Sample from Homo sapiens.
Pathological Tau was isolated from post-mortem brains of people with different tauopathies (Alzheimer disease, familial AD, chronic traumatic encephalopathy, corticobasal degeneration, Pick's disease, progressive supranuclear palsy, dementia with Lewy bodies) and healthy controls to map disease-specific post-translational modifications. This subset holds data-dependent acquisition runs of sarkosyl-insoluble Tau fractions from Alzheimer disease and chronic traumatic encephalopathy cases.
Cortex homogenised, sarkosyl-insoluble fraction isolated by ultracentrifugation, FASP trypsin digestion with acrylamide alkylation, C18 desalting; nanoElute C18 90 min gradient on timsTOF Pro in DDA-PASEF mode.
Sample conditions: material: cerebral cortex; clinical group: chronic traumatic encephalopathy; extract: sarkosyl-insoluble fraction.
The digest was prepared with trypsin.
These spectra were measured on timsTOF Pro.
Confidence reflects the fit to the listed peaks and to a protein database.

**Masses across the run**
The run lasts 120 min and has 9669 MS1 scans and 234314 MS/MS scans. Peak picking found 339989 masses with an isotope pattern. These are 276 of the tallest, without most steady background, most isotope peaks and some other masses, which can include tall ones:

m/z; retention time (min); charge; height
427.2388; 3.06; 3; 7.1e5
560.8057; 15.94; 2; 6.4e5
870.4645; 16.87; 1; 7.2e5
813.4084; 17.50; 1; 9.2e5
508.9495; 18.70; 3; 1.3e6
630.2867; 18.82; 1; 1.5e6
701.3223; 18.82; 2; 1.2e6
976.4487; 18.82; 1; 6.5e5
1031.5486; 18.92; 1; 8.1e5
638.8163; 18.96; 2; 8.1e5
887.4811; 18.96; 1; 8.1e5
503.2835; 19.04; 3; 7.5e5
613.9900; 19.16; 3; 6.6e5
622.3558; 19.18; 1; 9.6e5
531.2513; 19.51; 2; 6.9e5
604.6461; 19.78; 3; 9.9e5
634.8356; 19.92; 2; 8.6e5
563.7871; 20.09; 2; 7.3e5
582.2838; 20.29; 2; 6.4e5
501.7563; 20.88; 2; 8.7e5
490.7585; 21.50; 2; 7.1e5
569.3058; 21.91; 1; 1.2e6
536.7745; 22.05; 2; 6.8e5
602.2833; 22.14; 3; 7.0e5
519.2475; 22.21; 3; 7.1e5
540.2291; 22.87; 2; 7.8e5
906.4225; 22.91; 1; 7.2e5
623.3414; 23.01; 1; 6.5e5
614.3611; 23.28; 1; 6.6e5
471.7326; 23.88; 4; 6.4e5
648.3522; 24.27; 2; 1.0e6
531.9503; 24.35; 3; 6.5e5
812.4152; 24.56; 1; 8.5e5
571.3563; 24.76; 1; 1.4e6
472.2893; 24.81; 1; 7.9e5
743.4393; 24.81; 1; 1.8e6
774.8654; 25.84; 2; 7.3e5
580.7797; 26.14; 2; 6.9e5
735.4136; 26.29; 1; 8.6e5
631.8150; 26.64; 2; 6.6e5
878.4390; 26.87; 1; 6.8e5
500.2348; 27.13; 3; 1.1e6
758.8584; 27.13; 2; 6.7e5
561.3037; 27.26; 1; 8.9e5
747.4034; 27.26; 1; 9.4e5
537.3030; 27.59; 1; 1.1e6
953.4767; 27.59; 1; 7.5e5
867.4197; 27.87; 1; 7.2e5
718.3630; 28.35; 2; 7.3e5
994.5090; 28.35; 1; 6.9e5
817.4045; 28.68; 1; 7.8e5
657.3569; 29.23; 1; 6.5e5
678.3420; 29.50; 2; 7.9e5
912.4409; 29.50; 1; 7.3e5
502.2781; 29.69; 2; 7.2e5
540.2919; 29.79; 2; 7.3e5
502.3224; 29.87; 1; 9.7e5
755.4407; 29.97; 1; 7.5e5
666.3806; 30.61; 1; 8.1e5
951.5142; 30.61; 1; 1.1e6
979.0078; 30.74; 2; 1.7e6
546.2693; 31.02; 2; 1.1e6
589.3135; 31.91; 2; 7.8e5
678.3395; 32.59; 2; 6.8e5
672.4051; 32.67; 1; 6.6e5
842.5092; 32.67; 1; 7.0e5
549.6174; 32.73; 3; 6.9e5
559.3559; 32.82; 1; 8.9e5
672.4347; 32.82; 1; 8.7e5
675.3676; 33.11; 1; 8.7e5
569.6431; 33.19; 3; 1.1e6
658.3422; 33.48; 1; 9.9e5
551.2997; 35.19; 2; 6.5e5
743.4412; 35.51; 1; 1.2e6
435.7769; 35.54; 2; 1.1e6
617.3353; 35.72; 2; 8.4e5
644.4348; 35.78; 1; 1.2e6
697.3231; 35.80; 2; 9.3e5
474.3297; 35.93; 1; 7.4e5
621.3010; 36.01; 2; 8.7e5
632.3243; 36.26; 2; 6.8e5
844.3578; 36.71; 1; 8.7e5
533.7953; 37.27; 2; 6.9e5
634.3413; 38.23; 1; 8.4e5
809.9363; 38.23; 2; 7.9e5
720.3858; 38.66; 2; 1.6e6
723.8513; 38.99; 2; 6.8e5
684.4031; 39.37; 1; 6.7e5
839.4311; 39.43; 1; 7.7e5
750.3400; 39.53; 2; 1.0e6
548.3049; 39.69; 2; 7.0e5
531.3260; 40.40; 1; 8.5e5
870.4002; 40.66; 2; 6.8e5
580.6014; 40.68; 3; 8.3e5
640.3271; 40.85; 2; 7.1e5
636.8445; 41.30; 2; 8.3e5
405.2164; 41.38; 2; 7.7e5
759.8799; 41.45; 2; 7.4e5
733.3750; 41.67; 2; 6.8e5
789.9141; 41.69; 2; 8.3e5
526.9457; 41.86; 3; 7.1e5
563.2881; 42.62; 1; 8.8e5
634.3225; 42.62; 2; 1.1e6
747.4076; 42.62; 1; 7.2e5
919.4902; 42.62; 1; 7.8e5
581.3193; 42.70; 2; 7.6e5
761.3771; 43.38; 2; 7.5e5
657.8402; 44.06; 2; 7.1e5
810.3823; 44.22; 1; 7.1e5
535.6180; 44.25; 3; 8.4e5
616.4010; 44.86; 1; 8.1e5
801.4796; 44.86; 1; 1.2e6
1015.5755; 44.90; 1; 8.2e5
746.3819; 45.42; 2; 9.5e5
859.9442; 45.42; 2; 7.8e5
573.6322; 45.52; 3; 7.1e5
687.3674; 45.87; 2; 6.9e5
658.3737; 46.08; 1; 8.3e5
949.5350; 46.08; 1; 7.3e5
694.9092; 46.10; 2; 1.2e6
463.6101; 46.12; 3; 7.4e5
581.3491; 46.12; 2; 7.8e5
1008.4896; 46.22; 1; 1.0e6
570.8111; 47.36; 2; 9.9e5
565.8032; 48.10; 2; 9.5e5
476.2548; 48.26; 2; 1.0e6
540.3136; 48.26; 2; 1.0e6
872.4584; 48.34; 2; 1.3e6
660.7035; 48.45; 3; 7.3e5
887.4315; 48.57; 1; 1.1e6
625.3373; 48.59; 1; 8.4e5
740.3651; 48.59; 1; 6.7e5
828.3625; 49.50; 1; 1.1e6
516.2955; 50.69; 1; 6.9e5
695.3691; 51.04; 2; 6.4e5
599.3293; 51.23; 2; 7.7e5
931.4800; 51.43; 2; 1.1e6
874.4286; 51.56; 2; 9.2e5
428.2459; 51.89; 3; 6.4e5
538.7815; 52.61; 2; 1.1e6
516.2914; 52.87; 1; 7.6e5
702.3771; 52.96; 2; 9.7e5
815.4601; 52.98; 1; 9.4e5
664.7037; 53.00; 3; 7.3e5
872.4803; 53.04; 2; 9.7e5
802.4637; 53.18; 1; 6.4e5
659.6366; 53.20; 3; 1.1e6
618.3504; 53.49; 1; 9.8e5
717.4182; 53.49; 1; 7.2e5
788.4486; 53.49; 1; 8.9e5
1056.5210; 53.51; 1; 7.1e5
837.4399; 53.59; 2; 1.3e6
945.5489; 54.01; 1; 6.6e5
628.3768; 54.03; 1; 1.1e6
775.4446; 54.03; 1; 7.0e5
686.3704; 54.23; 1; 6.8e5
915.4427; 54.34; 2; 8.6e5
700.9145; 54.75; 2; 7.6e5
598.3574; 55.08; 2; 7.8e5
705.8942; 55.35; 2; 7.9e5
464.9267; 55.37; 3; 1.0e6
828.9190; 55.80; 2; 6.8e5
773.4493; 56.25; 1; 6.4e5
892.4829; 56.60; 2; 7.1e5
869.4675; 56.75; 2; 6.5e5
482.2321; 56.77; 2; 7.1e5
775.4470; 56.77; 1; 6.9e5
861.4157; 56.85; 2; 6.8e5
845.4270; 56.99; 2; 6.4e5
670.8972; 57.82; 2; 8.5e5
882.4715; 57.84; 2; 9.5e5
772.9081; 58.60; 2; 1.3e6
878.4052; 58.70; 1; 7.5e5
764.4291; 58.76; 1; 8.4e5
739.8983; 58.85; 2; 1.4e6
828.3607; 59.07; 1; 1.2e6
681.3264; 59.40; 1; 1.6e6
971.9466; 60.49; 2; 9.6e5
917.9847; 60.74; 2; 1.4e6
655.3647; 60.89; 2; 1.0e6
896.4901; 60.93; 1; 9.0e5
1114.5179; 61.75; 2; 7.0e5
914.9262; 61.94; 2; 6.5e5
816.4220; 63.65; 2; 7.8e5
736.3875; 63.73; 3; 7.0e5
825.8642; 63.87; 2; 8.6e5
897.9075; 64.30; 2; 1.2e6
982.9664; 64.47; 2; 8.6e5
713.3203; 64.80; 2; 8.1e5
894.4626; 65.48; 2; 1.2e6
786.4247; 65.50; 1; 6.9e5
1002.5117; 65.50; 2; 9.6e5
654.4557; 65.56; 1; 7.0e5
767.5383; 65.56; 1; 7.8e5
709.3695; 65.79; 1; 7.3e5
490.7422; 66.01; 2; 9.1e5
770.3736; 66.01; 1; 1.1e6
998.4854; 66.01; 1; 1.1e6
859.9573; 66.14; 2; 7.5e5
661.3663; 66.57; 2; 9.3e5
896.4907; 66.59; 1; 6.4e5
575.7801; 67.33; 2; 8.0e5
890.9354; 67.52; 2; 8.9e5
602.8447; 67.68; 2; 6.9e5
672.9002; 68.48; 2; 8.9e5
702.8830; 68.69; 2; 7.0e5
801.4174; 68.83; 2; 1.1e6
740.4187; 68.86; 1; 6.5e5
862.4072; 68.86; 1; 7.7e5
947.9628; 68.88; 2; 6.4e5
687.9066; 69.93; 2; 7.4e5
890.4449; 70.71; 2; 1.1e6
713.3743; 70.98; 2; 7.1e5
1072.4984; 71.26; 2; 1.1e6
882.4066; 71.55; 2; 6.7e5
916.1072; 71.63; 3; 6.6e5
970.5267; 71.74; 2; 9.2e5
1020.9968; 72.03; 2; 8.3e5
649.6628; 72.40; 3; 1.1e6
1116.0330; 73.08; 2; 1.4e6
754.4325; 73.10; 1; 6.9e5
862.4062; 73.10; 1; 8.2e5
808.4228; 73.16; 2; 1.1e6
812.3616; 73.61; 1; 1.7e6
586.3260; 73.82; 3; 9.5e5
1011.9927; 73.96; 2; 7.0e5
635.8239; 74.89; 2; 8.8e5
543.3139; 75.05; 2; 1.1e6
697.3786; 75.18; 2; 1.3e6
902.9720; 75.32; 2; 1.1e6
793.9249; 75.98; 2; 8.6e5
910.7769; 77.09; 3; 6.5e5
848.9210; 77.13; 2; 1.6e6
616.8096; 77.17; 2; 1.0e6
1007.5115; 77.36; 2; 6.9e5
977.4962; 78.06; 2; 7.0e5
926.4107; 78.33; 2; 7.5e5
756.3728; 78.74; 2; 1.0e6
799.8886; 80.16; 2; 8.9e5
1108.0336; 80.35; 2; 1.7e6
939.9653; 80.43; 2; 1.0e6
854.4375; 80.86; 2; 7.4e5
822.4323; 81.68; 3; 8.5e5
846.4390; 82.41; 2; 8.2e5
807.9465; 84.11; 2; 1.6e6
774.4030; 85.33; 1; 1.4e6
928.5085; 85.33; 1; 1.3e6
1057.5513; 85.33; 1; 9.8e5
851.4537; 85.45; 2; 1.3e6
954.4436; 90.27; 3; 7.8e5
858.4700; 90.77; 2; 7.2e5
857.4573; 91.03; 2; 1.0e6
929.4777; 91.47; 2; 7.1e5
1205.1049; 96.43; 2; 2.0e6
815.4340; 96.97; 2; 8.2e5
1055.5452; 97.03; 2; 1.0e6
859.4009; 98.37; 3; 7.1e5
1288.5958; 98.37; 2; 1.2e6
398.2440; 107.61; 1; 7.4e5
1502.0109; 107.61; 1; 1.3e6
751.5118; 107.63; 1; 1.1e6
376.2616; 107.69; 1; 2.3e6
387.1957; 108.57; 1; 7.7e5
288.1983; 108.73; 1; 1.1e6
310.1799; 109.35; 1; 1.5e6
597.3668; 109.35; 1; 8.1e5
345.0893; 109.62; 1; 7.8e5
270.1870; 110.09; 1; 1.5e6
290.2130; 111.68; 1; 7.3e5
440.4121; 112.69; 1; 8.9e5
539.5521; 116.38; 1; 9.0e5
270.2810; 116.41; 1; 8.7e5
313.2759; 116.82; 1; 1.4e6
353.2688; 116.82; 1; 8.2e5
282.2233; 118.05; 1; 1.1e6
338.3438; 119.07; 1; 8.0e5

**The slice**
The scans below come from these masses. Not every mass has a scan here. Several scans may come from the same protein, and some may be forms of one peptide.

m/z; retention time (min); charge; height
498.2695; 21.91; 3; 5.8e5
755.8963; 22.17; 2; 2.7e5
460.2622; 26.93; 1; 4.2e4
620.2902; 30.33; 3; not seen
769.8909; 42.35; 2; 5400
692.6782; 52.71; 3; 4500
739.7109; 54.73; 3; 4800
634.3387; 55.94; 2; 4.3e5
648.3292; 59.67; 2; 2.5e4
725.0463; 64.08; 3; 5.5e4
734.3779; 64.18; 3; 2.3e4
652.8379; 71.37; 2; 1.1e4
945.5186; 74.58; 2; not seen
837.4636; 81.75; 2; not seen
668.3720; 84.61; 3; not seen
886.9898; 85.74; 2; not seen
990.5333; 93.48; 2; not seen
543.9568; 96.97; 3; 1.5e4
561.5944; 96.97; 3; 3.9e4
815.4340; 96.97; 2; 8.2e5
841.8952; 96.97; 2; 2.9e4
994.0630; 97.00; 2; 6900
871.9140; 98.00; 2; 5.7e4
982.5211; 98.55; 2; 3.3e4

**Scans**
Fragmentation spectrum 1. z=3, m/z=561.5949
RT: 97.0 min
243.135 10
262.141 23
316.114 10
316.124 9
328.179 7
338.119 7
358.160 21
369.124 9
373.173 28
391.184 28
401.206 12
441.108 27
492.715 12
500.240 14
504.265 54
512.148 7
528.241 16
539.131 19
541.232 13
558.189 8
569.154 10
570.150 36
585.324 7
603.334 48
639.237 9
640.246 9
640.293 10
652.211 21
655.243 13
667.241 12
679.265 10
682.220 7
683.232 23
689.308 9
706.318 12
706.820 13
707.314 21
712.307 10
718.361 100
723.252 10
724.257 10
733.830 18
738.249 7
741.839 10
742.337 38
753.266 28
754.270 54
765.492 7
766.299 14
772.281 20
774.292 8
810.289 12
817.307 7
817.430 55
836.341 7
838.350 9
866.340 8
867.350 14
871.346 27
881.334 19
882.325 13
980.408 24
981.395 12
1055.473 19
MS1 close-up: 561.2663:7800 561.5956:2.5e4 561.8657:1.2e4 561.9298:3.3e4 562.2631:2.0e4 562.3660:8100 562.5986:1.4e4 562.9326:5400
Call: SLADELALVDVLEDK + an iron(III) ion in place of three protons (+52.911 Da) (site open)
Certainty: 90%
Other candidates: none found
From: L-lactate dehydrogenase B chain (LDHB, P07195)
Explained peaks:
y2 262.141
int(LED) 358.160
y3-H2O 373.173
y3 391.184
y4 504.265
y5-H2O 585.324
y5 603.334
b6 682.220
y12++ 706.318
y12++ isotope 706.820
y6 718.361
y13++ 741.839
b7 753.266
y7 817.430
a8 838.350
b8 866.340

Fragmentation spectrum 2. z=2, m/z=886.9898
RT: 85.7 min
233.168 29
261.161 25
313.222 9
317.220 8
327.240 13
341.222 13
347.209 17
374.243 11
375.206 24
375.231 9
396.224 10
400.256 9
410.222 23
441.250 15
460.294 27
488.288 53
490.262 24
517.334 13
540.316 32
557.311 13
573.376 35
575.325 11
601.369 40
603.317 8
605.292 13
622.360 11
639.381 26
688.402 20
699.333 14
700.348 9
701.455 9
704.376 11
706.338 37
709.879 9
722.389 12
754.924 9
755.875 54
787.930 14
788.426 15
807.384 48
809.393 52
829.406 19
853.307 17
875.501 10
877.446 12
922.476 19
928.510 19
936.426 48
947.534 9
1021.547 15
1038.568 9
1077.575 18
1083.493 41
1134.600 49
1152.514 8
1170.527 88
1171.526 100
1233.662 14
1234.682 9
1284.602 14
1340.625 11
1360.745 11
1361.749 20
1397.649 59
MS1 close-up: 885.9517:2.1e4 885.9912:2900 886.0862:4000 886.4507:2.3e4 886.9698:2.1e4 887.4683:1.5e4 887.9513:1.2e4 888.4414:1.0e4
Call: VVGVGQVGMAC[Propionamide]AISILGK
Certainty: 99%
Other candidates: none found
From: L-lactate dehydrogenase B chain (LDHB, P07195)
Explained peaks:
y3 317.220
y5 517.334
b6 540.316
b7-NH3 622.360
b7 639.381
y7 701.455
y14++ 709.879
y16++ 787.930
y16++ isotope 788.426
y8 875.501
y9-H2O 928.510
y10 1077.575
y11 1134.600
y12 1233.662
y13 1361.749

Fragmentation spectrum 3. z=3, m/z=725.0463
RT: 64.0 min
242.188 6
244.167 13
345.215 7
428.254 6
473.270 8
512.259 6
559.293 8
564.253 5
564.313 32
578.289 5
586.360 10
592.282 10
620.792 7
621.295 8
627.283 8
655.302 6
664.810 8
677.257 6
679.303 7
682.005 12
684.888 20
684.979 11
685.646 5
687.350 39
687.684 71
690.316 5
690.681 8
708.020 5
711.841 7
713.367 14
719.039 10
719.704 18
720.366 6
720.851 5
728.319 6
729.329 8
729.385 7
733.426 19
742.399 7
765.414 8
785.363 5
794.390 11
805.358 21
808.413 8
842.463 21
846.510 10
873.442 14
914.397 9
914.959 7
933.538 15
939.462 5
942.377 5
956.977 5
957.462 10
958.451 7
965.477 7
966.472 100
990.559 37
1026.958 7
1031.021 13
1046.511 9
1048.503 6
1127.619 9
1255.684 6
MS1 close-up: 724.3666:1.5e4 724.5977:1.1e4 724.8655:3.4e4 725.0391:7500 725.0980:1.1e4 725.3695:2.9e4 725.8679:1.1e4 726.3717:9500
Call: LKGEMMDLQHGSLFLQTPK
Certainty: 99%
Other candidates: none found
From: L-lactate dehydrogenase B chain (LDHB, P07195)
Explained peaks:
b2 242.188
y2 244.167
y3 345.215
b4 428.254
y4 473.270
b5 559.293
y10++ 564.313
y5 586.360
b10++ 592.282
b11++ 620.792
b11++ isotope 621.295
b12-H2O++ 655.302
y12++ 684.888
y18+++ 687.350
y18+++ isotope 687.684
b13-H2O++ 711.841
precursor-H2O+++ 719.039
b13++ 720.851
y6 733.426
y13++ 742.399
b14++ 794.390
b7 805.358
y7 846.510
y15++ 873.442
b16++ 914.959
y8 933.538
b17-NH3++ 956.977
y17-H2O++ 957.462
b17++ 965.477
y17++ 966.472
y9 990.559
b9 1046.511
y10 1127.619
y11 1255.684

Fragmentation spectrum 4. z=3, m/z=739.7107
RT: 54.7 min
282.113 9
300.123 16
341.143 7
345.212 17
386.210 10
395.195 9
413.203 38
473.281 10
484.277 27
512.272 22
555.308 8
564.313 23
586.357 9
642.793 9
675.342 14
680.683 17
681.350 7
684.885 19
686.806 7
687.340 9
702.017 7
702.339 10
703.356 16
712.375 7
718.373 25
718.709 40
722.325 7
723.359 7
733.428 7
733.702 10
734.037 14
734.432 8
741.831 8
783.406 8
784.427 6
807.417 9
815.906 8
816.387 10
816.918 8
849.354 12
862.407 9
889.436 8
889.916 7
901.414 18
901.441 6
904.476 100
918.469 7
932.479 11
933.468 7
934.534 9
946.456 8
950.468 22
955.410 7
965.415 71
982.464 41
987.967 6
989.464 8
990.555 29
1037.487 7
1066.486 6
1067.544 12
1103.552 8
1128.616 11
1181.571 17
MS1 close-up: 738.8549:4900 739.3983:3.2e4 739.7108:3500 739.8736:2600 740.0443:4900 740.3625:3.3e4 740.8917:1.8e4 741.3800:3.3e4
Call: [Formyl]-LKGEMM[Oxidation]DLQHGSLFLQTPK
Certainty: 45%
Other candidates: [Formyl]-LKGEM[Oxidation]MDLQHGSLFLQTPK (30%)
From: L-lactate dehydrogenase B chain (LDHB, P07195), if the peptide is right
Explained peaks (top candidate):
y3 345.212
y4 473.281
y10-H2O++ 555.308
y10++ 564.313
y5 586.357
b11++ 642.793
y12++ 684.885
precursor-CH4SO+++ 718.373
precursor-CH4SO+++ isotope 718.709
y6 733.428
precursor-H2O+++ 733.702
precursor-NH3+++ 734.037
y14-NH3++ 807.417
y14++ 815.906
b14++ 816.387
b7 849.354
y9 990.555

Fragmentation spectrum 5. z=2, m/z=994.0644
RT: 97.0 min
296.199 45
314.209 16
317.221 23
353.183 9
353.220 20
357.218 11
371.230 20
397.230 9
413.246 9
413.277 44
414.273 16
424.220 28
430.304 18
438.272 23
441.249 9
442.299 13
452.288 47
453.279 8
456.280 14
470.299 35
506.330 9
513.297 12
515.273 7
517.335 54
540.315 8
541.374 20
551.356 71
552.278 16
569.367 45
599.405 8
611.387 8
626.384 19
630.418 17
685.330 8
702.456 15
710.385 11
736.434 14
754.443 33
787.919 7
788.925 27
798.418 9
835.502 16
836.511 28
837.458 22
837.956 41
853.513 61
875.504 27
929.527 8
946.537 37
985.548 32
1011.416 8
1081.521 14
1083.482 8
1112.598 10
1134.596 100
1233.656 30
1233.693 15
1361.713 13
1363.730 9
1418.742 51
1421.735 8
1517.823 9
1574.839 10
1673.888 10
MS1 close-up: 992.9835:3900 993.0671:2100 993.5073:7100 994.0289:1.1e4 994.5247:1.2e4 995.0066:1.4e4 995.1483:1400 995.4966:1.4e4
Compared with scan 2, the neutral mass is about 214.15 Da heavier. Shared peaks include scan 2's y3, y5, y8, y11, y12 and y16++. Moved by the same mass: that scan's b7 to 853.513 (b9 here).
Call: ITVVGVGQVGMAC[Propionamide]AISILGK
Certainty: 99%
Other candidates: none found
From: L-lactate dehydrogenase B chain (LDHB, P07195)
Explained peaks:
b3-H2O 296.199
b3 314.209
y3 317.221
int(SILG) 371.230
b4 413.277
y4 430.304
a5 442.299
b5-H2O 452.288
b5 470.299
y5 517.335
a6 541.374
b6-H2O 551.356
b6 569.367
b7 626.384
y6 630.418
b8-H2O 736.434
b8 754.443
y16++ 787.919
b9-H2O 835.502
y17++ 837.458
y17++ isotope 837.956
b9 853.513
y8 875.504
y9-NH3 929.527
y9 946.537
precursor-NH3++ 985.548
b12 1112.598
y11 1134.596
y12 1233.656
y13 1361.713
y14 1418.742
y15 1517.823
y16 1574.839
y17 1673.888

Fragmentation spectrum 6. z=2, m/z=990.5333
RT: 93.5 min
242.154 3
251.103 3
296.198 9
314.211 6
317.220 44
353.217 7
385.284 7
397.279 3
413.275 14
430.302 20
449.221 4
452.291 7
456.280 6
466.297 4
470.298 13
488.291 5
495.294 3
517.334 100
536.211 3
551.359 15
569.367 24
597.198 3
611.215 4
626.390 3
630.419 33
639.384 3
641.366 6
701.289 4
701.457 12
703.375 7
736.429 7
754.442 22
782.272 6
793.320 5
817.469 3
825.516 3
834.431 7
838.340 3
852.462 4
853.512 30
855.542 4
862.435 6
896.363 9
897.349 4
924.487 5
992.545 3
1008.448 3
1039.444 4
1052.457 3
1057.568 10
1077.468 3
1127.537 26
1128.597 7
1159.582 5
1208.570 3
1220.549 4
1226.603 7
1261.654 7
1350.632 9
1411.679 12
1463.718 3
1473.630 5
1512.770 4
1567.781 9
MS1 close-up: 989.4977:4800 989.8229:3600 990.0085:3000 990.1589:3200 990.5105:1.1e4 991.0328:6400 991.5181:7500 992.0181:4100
Relative to scan 5, the neutral mass is about 7.06 Da lighter. Shared peaks include that scan's b6, b7, b8, b9, y3, y4, y5 and y6. Shifted by that mass: scan 5's y11 to 1127.537, y12 to 1226.603, y14 to 1411.679, y16 to 1567.781.
Call: ITVVGVGQVGM[Oxidation]AC[Trioxidation]AISILGK
Certainty: 90%
Other candidates: none found
From: L-lactate dehydrogenase B chain (LDHB, P07195)
Explained peaks:
b3-H2O 296.198
b3 314.211
y3 317.220
a4 385.284
b4 413.275
y4 430.302
b5-H2O 452.291
b5 470.298
y5 517.334
b6-H2O 551.359
b6 569.367
b7 626.390
y6 630.419
y7 701.457
b8-H2O 736.429
b8 754.442
a9 825.516
y8-H2O 834.431
y8 852.462
b9 853.512
b11 1057.568
y11 1127.537
b12 1128.597
y12 1226.603
b14 1350.632
y14 1411.679
b15 1463.718
y16 1567.781

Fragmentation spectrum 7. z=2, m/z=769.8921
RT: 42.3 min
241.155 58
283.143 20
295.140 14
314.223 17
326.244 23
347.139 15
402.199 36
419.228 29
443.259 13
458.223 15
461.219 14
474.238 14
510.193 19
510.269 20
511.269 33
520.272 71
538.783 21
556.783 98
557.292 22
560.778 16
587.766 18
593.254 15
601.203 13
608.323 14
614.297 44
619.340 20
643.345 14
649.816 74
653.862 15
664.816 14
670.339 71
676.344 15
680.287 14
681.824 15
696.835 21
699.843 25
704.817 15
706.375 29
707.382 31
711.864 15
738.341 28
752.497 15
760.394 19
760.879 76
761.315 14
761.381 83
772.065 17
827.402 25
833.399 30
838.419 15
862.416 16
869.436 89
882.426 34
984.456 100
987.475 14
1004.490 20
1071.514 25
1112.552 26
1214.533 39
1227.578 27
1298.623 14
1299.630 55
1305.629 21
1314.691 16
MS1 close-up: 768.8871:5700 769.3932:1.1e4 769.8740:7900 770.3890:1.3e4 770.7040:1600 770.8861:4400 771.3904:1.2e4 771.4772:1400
Call: [Formyl]-IVADKDYSVTANSK
Certainty: 75%
Other candidates: none found
From: L-lactate dehydrogenase B chain (LDHB, P07195), if the peptide is right
Explained peaks:
b2 241.155
y4-NH3 402.199
y4 419.228
y5 520.272
y10++ 556.783
b10++ 560.778
y11++ 614.297
y6 619.340
y12++ 649.816
b6 670.339
b13++ 696.835
y7 706.375
precursor-H2O++ 760.879
precursor-NH3++ 761.381
b7 833.399
y8 869.436
y9 984.456
y10 1112.552
y11 1227.578
y12 1298.623
b12 1305.629

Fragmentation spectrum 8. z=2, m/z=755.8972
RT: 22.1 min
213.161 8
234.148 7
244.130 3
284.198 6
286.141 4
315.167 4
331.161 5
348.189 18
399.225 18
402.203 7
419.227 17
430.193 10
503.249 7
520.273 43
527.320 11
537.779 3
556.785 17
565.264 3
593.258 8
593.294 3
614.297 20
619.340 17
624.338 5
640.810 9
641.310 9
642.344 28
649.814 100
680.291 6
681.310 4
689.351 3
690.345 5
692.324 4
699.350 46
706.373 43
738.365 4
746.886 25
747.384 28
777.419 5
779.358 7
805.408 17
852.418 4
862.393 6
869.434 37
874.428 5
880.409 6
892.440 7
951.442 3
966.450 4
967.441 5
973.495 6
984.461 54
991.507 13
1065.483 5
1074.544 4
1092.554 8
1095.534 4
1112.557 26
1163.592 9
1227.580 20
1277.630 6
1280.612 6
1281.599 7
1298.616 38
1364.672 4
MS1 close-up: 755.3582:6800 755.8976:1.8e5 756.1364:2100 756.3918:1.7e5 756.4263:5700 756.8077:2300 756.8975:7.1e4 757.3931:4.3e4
Call: IVADKDYSVTANSK
Certainty: 99%
Other candidates: none found
From: L-lactate dehydrogenase B chain (LDHB, P07195)
Explained peaks:
b2 213.161
y2 234.148
int(DK) 244.130
b3 284.198
int(VAD) 286.141
int(ADK) 315.167
y3-NH3 331.161
y3 348.189
b4 399.225
y4-NH3 402.203
y4 419.227
int(ADKD) 430.193
y5-NH3 503.249
y5 520.273
b5 527.320
b10-H2O++ 537.779
y10++ 556.785
y11++ 614.297
y6 619.340
b6-H2O 624.338
y12-H2O++ 640.810
y12-NH3++ 641.310
b6 642.344
y12++ 649.814
y7-NH3 689.351
y13-H2O++ 690.345
y13++ 699.350
y7 706.373
precursor-H2O++ 746.886
precursor-NH3++ 747.384
b7 805.408
y8-NH3 852.418
y8 869.434
b8-H2O 874.428
b8 892.440
y9-H2O 966.450
y9-NH3 967.441
b9-H2O 973.495
y9 984.461
b9 991.507
b10-H2O 1074.544
b10 1092.554
y10-NH3 1095.534
y10 1112.557
b11 1163.592
y11 1227.580
b12 1277.630
y12-H2O 1280.612
y12-NH3 1281.599
y12 1298.616
b13 1364.672

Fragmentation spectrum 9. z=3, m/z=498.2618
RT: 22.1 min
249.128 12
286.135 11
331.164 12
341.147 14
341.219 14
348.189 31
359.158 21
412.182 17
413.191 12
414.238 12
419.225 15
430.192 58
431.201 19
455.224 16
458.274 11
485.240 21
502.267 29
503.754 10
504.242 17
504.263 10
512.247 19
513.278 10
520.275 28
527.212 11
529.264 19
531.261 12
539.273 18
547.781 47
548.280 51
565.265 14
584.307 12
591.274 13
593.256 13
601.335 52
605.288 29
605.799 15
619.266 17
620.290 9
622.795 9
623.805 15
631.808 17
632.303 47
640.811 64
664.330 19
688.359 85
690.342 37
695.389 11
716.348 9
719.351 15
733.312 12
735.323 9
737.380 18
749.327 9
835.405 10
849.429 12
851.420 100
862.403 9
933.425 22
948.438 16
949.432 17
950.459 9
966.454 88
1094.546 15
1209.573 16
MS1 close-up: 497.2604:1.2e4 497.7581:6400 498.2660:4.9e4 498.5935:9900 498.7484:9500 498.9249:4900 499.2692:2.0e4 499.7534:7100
Against scan 8, this peptide measures about 18.02 Da lighter. The peaks in common include scan 8's y3 and y4. Moved by the same mass: scan 8's y5 to 502.267, y6 to 601.335, y7 to 688.359, y8 to 851.420, y9 to 966.454.
Call: IVADKDYSVT[Dehydrated]ANSK
Certainty: 80%
Other candidates: none found
From: L-lactate dehydrogenase B chain (LDHB, P07195), if the peptide is right
Explained peaks:
y3-NH3 331.164
y3 348.189
int(DKD) 359.158
int(VADK) 414.238
y4 419.225
int(ADKD) 430.192
y5-NH3 485.240
y5 502.267
b10-NH3++ 529.264
y10-NH3++ 539.273
y10++ 547.781
y10++ isotope 548.280
y6-NH3 584.307
y6 601.335
y11++ 605.288
y12-H2O++ 631.808
y12-NH3++ 632.303
y12++ 640.811
y7 688.359
y13++ 690.342
y8 851.420
y9-H2O 948.438
y9-NH3 949.432
y9 966.454
y10 1094.546
y11 1209.573

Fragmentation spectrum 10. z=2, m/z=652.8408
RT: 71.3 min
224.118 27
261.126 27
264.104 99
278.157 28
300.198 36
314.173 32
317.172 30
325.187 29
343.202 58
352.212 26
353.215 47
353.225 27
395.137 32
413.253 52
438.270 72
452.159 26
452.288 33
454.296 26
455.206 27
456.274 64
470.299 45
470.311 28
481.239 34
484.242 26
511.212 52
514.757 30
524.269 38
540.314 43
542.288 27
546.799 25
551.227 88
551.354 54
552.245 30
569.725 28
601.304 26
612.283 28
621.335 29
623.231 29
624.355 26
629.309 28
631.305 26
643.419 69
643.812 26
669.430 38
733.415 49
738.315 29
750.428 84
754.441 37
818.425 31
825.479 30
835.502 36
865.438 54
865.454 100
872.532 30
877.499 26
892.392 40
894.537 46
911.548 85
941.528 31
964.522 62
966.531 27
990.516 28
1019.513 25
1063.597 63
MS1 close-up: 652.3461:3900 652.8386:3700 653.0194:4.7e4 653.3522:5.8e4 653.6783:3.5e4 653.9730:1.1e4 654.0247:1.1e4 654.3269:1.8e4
Against scan 5, this peptide measures about 682.45 Da lighter. Shared peaks include that scan's b5 and b8. Shifted by that mass: that scan's y11 to 452.159 (y4 here), y16 to 892.392 (y9 here).
Call: ITVVGVGQVGMAC[Propionamide]
Certainty: 99%
Other candidates: none found
From: L-lactate dehydrogenase B chain (LDHB, P07195)
Explained peaks:
y2 264.104
y3 395.137
y4 452.159
b5-H2O 452.288
b5 470.299
y5 551.227
b6-H2O 551.354
b8 754.441
b9-H2O 835.502
y9 892.392

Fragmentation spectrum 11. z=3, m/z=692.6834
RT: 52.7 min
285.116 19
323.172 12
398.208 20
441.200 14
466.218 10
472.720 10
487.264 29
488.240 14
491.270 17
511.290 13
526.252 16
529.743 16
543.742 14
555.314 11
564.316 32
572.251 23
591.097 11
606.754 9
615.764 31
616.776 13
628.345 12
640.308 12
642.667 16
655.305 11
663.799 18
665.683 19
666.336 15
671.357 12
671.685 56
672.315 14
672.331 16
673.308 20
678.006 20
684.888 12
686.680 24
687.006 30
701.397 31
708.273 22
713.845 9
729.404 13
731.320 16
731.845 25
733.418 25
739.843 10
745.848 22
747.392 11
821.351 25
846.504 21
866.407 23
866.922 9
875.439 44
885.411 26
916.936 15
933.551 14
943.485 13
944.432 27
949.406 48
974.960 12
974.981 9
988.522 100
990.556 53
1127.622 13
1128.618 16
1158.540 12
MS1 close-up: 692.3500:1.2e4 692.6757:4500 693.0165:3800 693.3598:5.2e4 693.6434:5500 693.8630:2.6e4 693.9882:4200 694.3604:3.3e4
Relative to scan 3, the neutral mass is about 97.09 Da lighter. The peaks in common include that scan's y6, y7, y8, y9, y10, y10++ and y12++. Shifted by that mass, divided by the ion's charge: scan 3's b7 to 708.273 (b6 here), b9 to 949.406 (b8 here), b10++ to 543.742 (b9++ here), b11++ to 572.251 (b10++ here), b13++ to 672.315 (b12++ here).
Call: KGEM[Oxidation]MDLQHGSLFLQTPK
Certainty: 50%
Other candidates: KGEMM[Oxidation]DLQHGSLFLQTPK (45%)
From: L-lactate dehydrogenase B chain (LDHB, P07195)
Explained peaks (top candidate):
y9-NH3++ 487.264
b9++ 543.742
y10-H2O++ 555.314
y10++ 564.316
b10++ 572.251
b11-H2O++ 606.754
b11++ 615.764
y11++ 628.345
b12-NH3++ 663.799
b12++ 672.315
y12++ 684.888
precursor-H2O+++ 686.680
precursor-NH3+++ 687.006
b6 708.273
y6 733.418
b13++ 745.848
b7 821.351
y7 846.504
b15++ 866.407
b8-CH4SO 885.411
b16++ 916.936
y8 933.551
b8 949.406
y9 990.556
y10 1127.622
y10 isotope 1128.618

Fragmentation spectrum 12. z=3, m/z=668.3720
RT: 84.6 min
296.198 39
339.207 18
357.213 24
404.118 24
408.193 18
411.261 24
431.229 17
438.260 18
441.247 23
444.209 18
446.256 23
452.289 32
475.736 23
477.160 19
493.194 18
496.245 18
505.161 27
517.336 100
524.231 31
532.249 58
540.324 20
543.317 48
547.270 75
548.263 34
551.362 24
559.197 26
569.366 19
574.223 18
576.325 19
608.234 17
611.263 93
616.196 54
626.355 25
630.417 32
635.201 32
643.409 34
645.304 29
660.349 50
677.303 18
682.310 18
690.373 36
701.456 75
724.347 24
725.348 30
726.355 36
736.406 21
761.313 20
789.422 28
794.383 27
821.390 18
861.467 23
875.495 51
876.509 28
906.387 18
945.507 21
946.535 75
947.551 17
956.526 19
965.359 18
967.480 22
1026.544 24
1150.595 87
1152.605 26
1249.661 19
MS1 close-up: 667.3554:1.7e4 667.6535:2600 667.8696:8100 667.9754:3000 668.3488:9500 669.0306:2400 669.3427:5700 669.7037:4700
Against scan 5, this peptide measures about 15.98 Da heavier. The peaks in common include that scan's b6, y5, y6, y8 and y9. Moved by the same mass: scan 5's y11 to 1150.595, y12 to 1249.661.
Call: ITVVGVGQVGM[Oxidation]AC[Propionamide]AISILGK
Certainty: 90%
Other candidates: none found
From: L-lactate dehydrogenase B chain (LDHB, P07195)
Explained peaks:
b3-H2O 296.198
int(TVVG) 357.213
y8++ 438.260
b5-H2O 452.289
y5 517.336
b6-H2O 551.362
b6 569.366
y6 630.417
y7 701.456
y8 875.495
y19++ 945.507
y9 946.535
y11 1150.595
y12 1249.661

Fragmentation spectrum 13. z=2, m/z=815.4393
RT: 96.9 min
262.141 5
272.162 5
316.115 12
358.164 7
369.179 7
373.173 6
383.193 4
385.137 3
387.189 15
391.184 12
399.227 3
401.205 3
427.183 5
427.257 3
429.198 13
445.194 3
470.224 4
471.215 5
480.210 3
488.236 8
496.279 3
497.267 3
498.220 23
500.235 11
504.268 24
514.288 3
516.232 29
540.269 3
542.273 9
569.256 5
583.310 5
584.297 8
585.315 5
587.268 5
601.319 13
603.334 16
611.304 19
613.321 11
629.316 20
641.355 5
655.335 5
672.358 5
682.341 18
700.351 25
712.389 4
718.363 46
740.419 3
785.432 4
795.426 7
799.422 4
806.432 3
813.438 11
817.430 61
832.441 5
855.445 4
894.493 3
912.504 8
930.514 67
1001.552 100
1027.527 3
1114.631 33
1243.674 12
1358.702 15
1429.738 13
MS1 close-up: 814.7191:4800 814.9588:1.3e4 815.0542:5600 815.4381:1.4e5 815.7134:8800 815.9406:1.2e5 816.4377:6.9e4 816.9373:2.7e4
Compared with scan 1, this peptide measures about 52.90 Da lighter. Recurring here: that scan's y2, y3, y4, y5, y6 and y7. Moved by the same mass: scan 1's b6 to 629.316, b7 to 700.351, b8 to 813.438.
Call: SLADELALVDVLEDK
Certainty: 99%
Other candidates: none found
From: L-lactate dehydrogenase B chain (LDHB, P07195)
Explained peaks:
y2 262.141
b3 272.162
int(ADE) 316.115
int(DEL) 358.164
b4-H2O 369.179
y3-H2O 373.173
b4 387.189
y3 391.184
int(ALVD) 399.227
int(ELAL) 427.257
int(LADE) 429.198
a5 488.236
b5-H2O 498.220
y4 504.268
b5 516.232
y5-H2O 585.315
a6 601.319
y5 603.334
b6-H2O 611.304
b6 629.316
a7 672.358
b7-H2O 682.341
b7 700.351
y6 718.363
b8-H2O 795.426
y7-H2O 799.422
precursor-H2O++ 806.432
b8 813.438
y7 817.430
b9-H2O 894.493
b9 912.504
y8 930.514
y9 1001.552
b10 1027.527
y10 1114.631
y11 1243.674
y12 1358.702
y13 1429.738

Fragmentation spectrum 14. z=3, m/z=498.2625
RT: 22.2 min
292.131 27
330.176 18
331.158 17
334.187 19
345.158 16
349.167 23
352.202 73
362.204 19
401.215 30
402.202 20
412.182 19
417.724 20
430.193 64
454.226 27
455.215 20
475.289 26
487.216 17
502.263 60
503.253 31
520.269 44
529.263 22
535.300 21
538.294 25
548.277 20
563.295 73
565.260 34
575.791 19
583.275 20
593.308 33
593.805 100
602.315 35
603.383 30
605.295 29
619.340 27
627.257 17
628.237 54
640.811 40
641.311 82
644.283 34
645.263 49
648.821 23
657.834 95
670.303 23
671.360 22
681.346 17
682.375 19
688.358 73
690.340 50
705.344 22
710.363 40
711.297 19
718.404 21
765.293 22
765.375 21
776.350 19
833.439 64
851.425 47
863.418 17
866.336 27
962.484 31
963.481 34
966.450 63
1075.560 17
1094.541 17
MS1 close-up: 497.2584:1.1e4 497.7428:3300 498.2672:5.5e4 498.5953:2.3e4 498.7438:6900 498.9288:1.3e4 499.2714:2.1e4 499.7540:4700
Call: not identified

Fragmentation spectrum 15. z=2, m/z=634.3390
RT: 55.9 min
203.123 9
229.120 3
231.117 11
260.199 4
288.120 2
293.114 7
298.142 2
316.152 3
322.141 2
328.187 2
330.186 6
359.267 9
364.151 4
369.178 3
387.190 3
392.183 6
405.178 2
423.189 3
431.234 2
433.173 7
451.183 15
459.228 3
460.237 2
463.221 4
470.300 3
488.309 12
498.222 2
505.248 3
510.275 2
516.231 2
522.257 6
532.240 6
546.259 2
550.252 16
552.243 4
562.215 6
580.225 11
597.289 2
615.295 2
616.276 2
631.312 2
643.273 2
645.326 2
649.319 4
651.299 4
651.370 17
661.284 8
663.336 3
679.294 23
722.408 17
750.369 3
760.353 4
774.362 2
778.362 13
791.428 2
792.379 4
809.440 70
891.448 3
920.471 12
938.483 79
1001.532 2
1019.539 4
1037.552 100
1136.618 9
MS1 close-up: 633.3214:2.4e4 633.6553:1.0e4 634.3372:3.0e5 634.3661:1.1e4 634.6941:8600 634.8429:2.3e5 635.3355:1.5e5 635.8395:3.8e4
Call: MVVESAYEVIK
Certainty: 99%
Other candidates: none found
From: L-lactate dehydrogenase B chain (LDHB, P07195)
Explained peaks:
a2 203.123
int(VE) 229.120
b2 231.117
y2 260.199
int(ESA) 288.120
int(YE) 293.114
int(VES-H2O) 298.142
int(VES) 316.152
int(SAY) 322.141
int(VVE) 328.187
b3 330.186
y3 359.267
int(AYE) 364.151
int(VESA) 387.190
int(YEV) 392.183
a4 431.234
int(ESAY) 451.183
b4 459.228
int(AYEV) 463.221
y4-H2O 470.300
y4 488.309
y9-H2O++ 510.275
b5 546.259
y5 651.370
y6 722.408
y7-H2O 791.428
y7 809.440
y8-H2O 920.471
y8 938.483
y9-H2O 1019.539
y9 1037.552
y10 1136.618

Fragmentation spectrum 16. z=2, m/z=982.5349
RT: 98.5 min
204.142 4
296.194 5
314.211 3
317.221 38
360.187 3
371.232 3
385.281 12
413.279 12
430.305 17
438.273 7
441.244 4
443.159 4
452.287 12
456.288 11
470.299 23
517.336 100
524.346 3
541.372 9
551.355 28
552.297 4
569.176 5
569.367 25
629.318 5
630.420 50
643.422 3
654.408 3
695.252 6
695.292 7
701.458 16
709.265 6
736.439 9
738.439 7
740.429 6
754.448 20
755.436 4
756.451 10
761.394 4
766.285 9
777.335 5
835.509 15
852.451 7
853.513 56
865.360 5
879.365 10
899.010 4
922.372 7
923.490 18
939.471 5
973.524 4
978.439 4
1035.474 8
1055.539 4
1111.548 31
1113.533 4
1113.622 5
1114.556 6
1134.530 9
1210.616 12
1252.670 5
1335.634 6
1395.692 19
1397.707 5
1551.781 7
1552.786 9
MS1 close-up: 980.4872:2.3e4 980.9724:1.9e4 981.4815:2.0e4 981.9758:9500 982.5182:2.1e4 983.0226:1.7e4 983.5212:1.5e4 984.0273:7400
Against scan 6, this peptide measures about 16.00 Da lighter. Shared peaks include that scan's b8, b9, y3, y4, y5, y6, y7 and y8. Moved by the same mass: scan 6's y11 to 1111.548, y12 to 1210.616, y14 to 1395.692, y16 to 1551.781.
Call: ITVVGVGQVGMAC[Trioxidation]AISILGK
Certainty: 90%
Other candidates: none found
From: L-lactate dehydrogenase B chain (LDHB, P07195)
Explained peaks:
b3-H2O 296.194
b3 314.211
y3 317.221
int(SILG) 371.232
a4 385.281
b4 413.279
y4 430.305
b5-H2O 452.287
b5 470.299
y5 517.336
a6 541.372
b6-H2O 551.355
b6 569.367
y6 630.420
y7 701.458
b8-H2O 736.439
b8 754.448
b9-H2O 835.509
y8 852.451
b9 853.513
y9 923.490
precursor-H2O++ 973.524
y11 1111.548
y12 1210.616
y14 1395.692
y16 1551.781
y16 isotope 1552.786

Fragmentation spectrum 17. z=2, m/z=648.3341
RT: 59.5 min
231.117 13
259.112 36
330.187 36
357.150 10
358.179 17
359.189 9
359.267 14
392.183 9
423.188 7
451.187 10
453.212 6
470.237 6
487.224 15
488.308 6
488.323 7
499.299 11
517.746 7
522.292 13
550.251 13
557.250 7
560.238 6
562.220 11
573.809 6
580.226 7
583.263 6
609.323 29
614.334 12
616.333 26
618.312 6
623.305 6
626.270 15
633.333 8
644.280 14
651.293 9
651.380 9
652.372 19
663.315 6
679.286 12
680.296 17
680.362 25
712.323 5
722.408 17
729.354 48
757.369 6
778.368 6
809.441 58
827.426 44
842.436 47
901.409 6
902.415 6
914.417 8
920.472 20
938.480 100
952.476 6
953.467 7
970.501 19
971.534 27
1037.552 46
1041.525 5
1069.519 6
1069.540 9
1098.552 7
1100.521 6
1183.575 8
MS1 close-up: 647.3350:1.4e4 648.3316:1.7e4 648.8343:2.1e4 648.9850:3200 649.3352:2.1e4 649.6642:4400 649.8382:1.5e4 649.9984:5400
Against scan 15, the neutral mass is about 27.99 Da heavier. The peaks in common include that scan's y3, y4, y5, y6, y7, y8 and y9. Shifted by that mass: that scan's b2 to 259.112, b3 to 358.179, b4 to 487.224.
Call: [Formyl]-MVVESAYEVIK
Certainty: 85%
Other candidates: none found
From: L-lactate dehydrogenase B chain (LDHB, P07195)
Explained peaks:
a2 231.117
b2 259.112
a3 330.187
b3 358.179
y3 359.267
int(YEV) 392.183
b4 487.224
y4 488.308
y5 651.380
y6 722.408
y7 809.441
y8-H2O 920.472
y8 938.480
y9 1037.552

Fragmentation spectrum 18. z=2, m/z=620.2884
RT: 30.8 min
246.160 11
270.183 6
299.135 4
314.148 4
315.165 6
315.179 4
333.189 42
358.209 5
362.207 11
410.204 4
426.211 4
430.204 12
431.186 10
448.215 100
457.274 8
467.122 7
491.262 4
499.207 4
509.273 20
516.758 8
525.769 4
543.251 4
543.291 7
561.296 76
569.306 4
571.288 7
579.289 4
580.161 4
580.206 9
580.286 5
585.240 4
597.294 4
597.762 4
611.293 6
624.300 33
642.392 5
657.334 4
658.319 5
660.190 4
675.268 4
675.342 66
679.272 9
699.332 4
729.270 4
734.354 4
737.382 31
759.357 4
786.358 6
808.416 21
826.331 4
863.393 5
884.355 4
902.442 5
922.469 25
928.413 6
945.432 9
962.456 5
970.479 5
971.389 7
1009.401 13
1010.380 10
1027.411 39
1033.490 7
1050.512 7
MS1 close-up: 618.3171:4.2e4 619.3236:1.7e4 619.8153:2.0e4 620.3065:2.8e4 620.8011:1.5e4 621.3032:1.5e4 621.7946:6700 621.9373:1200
Call: VIGSGC[Trioxidation]NLDSAR
Certainty: 90%
Other candidates: none found
From: L-lactate dehydrogenase B chain (LDHB, P07195) (or a close relative)
Explained peaks:
y2 246.160
b3 270.183
int(IGSG) 315.165
y3-H2O 315.179
y3 333.189
y4-H2O 430.204
y4-NH3 431.186
y4 448.215
y5-H2O 543.291
y5 561.296
y6-H2O 657.334
y6-NH3 658.319
y6 675.342
b7 679.272
y7 826.331
y10-H2O 1009.401
y10-NH3 1010.380
y10 1027.411

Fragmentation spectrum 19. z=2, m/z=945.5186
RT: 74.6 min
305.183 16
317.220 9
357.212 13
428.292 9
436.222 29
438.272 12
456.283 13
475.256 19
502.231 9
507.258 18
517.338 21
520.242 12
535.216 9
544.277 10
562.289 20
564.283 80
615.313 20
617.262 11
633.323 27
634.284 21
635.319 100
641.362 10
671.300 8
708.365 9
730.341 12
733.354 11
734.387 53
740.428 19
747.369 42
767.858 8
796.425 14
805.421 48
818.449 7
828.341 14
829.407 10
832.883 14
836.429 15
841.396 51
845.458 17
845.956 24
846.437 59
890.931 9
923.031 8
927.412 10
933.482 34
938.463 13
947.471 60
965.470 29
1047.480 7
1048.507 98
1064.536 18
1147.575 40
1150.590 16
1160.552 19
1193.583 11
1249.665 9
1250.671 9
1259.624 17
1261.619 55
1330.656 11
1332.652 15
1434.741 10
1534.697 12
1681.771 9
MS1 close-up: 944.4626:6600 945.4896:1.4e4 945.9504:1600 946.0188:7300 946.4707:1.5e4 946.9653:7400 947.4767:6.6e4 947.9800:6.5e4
Against scan 12, the neutral mass is about 113.07 Da lighter. Shared peaks include that scan's y5, y11 and y12. Shifted by that mass: that scan's b6 to 456.283 (b5 here).
Call: TVVGVGQVGM[Oxidation]AC[Propionamide]AISILGK
Certainty: 85%
Other candidates: none found
From: L-lactate dehydrogenase B chain (LDHB, P07195)
Explained peaks:
y3 317.220
b4 357.212
b5-H2O 438.272
b5 456.283
y5 517.338
b7 641.362
b8 740.428
y17++ 845.458
y17++ isotope 845.956
y11 1150.590
y12 1249.665
y12 isotope 1250.671
y14 1434.741

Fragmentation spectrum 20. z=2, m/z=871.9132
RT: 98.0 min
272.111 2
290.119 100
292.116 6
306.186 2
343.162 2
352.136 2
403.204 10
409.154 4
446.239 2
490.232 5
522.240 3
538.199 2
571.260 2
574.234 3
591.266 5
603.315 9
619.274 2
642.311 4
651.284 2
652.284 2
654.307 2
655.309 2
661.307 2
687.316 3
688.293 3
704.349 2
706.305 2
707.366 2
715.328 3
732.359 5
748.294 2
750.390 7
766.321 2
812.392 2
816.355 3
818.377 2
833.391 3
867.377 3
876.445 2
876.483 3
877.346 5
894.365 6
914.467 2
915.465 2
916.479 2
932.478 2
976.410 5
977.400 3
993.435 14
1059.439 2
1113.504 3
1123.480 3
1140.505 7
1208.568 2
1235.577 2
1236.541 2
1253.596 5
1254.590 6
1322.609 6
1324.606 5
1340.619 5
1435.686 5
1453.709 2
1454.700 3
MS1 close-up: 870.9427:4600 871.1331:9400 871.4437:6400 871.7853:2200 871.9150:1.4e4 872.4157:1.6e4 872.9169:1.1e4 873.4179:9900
Call: GMYGIENEVFLSLPC[Propionamide]
Certainty: 99%
Other candidates: none found
From: L-lactate dehydrogenase B chain (LDHB, P07195)
Explained peaks:
y2 290.119
int(NEV) 343.162
b3 352.136
y3 403.204
b4 409.154
y4 490.232
b5 522.240
y5 603.315
b6 651.284
b7-NH3 748.294
y6 750.390
b8-NH3 877.346
b8 894.365
b9-NH3 976.410
b9 993.435
b10-NH3 1123.480
b10 1140.505
b11-H2O 1235.577
b11-NH3 1236.541
b11 1253.596
b11 isotope 1254.590
b12-H2O 1322.609
b12 1340.619
b13-H2O 1435.686
b13 1453.709

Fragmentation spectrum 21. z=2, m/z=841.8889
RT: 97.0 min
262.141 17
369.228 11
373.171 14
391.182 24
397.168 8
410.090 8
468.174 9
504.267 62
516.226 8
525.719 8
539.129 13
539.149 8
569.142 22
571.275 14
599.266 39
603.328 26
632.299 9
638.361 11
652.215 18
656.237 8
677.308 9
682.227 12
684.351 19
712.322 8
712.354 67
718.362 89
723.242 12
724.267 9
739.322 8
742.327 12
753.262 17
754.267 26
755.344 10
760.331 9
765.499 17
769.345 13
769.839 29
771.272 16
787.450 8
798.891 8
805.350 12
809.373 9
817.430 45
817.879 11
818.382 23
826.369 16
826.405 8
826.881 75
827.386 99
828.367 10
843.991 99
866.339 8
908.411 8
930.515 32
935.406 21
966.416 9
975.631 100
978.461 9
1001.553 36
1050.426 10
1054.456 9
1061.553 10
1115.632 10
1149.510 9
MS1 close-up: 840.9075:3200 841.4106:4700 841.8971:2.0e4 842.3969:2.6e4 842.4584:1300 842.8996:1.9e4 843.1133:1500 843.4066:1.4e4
The same neutral mass as scan 1, in a different charge state and at about the same time. A modification may sit on another residue here, which would move the fragments between the two sites. Recurring here: that scan's b7, b8, y2, y3, y4, y5, y6 and y7.
Call: SLADELALVDVLEDK and an iron(III) ion in place of three protons (+52.911 Da), position not fixed by the fragments
Certainty: 90%
Other candidates: none found
From: L-lactate dehydrogenase B chain (LDHB, P07195)
Explained peaks:
y2 262.141
y3-H2O 373.171
y3 391.182
y4 504.267
b5 569.142
y5 603.328
b6 682.227
y6 718.362
b7 753.262
y7 817.430
b8 866.339
y8 930.515
y9 1001.553

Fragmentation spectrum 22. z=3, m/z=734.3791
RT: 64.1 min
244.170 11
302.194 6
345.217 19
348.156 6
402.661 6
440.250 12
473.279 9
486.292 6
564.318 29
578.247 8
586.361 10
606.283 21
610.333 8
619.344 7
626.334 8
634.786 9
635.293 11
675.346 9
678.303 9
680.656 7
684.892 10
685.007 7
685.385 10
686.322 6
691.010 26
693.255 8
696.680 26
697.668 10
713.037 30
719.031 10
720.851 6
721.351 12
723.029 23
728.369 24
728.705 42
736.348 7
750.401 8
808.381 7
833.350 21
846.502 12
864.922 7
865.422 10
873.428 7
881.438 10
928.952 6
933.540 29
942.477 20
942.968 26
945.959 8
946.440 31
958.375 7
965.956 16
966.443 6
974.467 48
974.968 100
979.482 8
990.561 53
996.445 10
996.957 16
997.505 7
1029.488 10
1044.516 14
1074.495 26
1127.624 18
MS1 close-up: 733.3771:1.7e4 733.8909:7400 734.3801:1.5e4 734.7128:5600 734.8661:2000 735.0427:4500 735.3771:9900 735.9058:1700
Compared with scan 3, this peptide measures about 28.00 Da heavier. Shared peaks include that scan's y5, y7, y8, y9, y10, y10++, y12++ and y15++. Moved by the same mass, divided by the ion's charge: scan 3's b7 to 833.350, b9 to 1074.495, b10++ to 606.283, b11++ to 634.786, b14++ to 808.381.
Call: [Formyl]-LKGEMMDLQHGSLFLQTPK
Certainty: 80%
Other candidates: none found
From: L-lactate dehydrogenase B chain (LDHB, P07195), if the peptide is right
Explained peaks:
y2 244.170
y3 345.217
int(LQTP) 440.250
y4 473.279
y10++ 564.318
y5 586.361
b10++ 606.283
y11-H2O++ 619.344
b11++ 634.786
b11++ isotope 635.293
b12++ 678.303
y12++ 684.892
precursor-H2O+++ 728.369
precursor-NH3+++ 728.705
b14++ 808.381
b7 833.350
y7 846.502
b15++ 864.922
b15++ isotope 865.422
y15++ 873.428
b16++ 928.952
y8 933.540
b8 946.440
b17++ 979.482
y9 990.561
b9 1074.495
y10 1127.624

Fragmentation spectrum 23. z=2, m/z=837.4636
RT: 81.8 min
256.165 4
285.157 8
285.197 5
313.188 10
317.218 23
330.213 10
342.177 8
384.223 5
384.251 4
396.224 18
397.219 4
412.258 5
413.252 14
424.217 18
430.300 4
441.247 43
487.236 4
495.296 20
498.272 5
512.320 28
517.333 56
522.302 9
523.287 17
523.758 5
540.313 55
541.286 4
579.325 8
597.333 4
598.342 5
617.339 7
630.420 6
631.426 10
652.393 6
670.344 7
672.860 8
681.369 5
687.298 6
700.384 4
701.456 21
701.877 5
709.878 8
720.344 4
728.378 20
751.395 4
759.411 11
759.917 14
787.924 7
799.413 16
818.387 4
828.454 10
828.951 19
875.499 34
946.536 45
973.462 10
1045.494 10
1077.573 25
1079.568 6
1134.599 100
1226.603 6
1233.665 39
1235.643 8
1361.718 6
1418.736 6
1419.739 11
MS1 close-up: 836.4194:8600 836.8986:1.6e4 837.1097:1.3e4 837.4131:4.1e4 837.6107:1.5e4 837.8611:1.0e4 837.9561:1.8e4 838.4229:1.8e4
Compared with scan 2, the neutral mass is about 99.05 Da lighter. Shared peaks include scan 2's y5, y7, y8, y10, y11, y12, y14++ and y16++.
Call: VGVGQVGMAC[Propionamide]AISILGK
Certainty: 99%
Other candidates: none found
From: L-lactate dehydrogenase B chain (LDHB, P07195)
Explained peaks:
b3 256.165
int(VGQ) 285.157
b4 313.188
y3 317.218
int(GVGQ) 342.177
int(VGQV) 384.223
a5 413.252
b5-NH3 424.217
y4 430.300
b5 441.247
a6 512.320
y5 517.333
b6-H2O 522.302
b6-NH3 523.287
b6 540.313
b7-H2O 579.325
b7 597.333
y12++ 617.339
y6 630.420
y13-NH3++ 672.860
y13++ 681.369
a8 700.384
y7 701.456
y14++ 709.878
b8 728.378
y15++ 759.411
y15++ isotope 759.917
y16++ 787.924
b9 799.413
precursor-H2O++ 828.454
precursor-NH3++ 828.951
y8 875.499
y9 946.536
b10 973.462
y10 1077.573
y11 1134.599
b13-H2O 1226.603
y12 1233.665
y13 1361.718
y14 1418.736

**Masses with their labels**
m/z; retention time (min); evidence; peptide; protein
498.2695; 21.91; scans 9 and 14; IVADKDYSVT[Dehydrated]ANSK (uncertain); LDHB, if the peptide is right
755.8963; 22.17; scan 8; IVADKDYSVTANSK; LDHB
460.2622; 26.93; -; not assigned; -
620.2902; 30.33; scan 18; VIGSGC[Trioxidation]NLDSAR; LDHB (or a close relative)
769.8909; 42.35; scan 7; [Formyl]-IVADKDYSVTANSK (uncertain); LDHB, if the peptide is right
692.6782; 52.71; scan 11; KGEM[Oxidation]MDLQHGSLFLQTPK (site uncertain); LDHB
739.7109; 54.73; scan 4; [Formyl]-LKGEMM[Oxidation]DLQHGSLFLQTPK (only a guess); LDHB, if the peptide is right
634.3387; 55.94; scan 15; MVVESAYEVIK; LDHB
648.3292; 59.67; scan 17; [Formyl]-MVVESAYEVIK; LDHB
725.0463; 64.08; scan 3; LKGEMMDLQHGSLFLQTPK; LDHB
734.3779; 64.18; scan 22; [Formyl]-LKGEMMDLQHGSLFLQTPK (uncertain); LDHB, if the peptide is right
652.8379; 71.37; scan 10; ITVVGVGQVGMAC[Propionamide]; LDHB
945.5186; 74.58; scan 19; TVVGVGQVGM[Oxidation]AC[Propionamide]AISILGK; LDHB
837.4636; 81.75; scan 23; VGVGQVGMAC[Propionamide]AISILGK; LDHB
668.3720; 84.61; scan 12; ITVVGVGQVGM[Oxidation]AC[Propionamide]AISILGK; LDHB
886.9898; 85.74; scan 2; VVGVGQVGMAC[Propionamide]AISILGK; LDHB
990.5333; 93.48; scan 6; ITVVGVGQVGM[Oxidation]AC[Trioxidation]AISILGK; LDHB
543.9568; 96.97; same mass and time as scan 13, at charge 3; SLADELALVDVLEDK; LDHB
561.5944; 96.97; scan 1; SLADELALVDVLEDK with an iron(III) ion in place of three protons (+52.911 Da) (unlocalised); LDHB
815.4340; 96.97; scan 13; SLADELALVDVLEDK; LDHB
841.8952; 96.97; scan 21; SLADELALVDVLEDK with an iron(III) ion in place of three protons (+52.911 Da) (unlocalised); LDHB
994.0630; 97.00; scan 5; ITVVGVGQVGMAC[Propionamide]AISILGK; LDHB
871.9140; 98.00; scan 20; GMYGIENEVFLSLPC[Propionamide]; LDHB
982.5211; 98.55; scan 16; ITVVGVGQVGMAC[Trioxidation]AISILGK; LDHB

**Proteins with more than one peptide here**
- Scans 1, 2, 3, 5, 6, 8, 10, 11, 12, 13, 15, 16, 17, 18, 19, 20, 21 and 23: 12 peptides of L-lactate dehydrogenase B chain (LDHB, P07195). These scans cover residues 24-91, 159-170, 234-244 and 280-294 of its 334 residues. 1 of the peptides could also come from a close relative. Scans 4, 7, 9 and 22 may belong here too.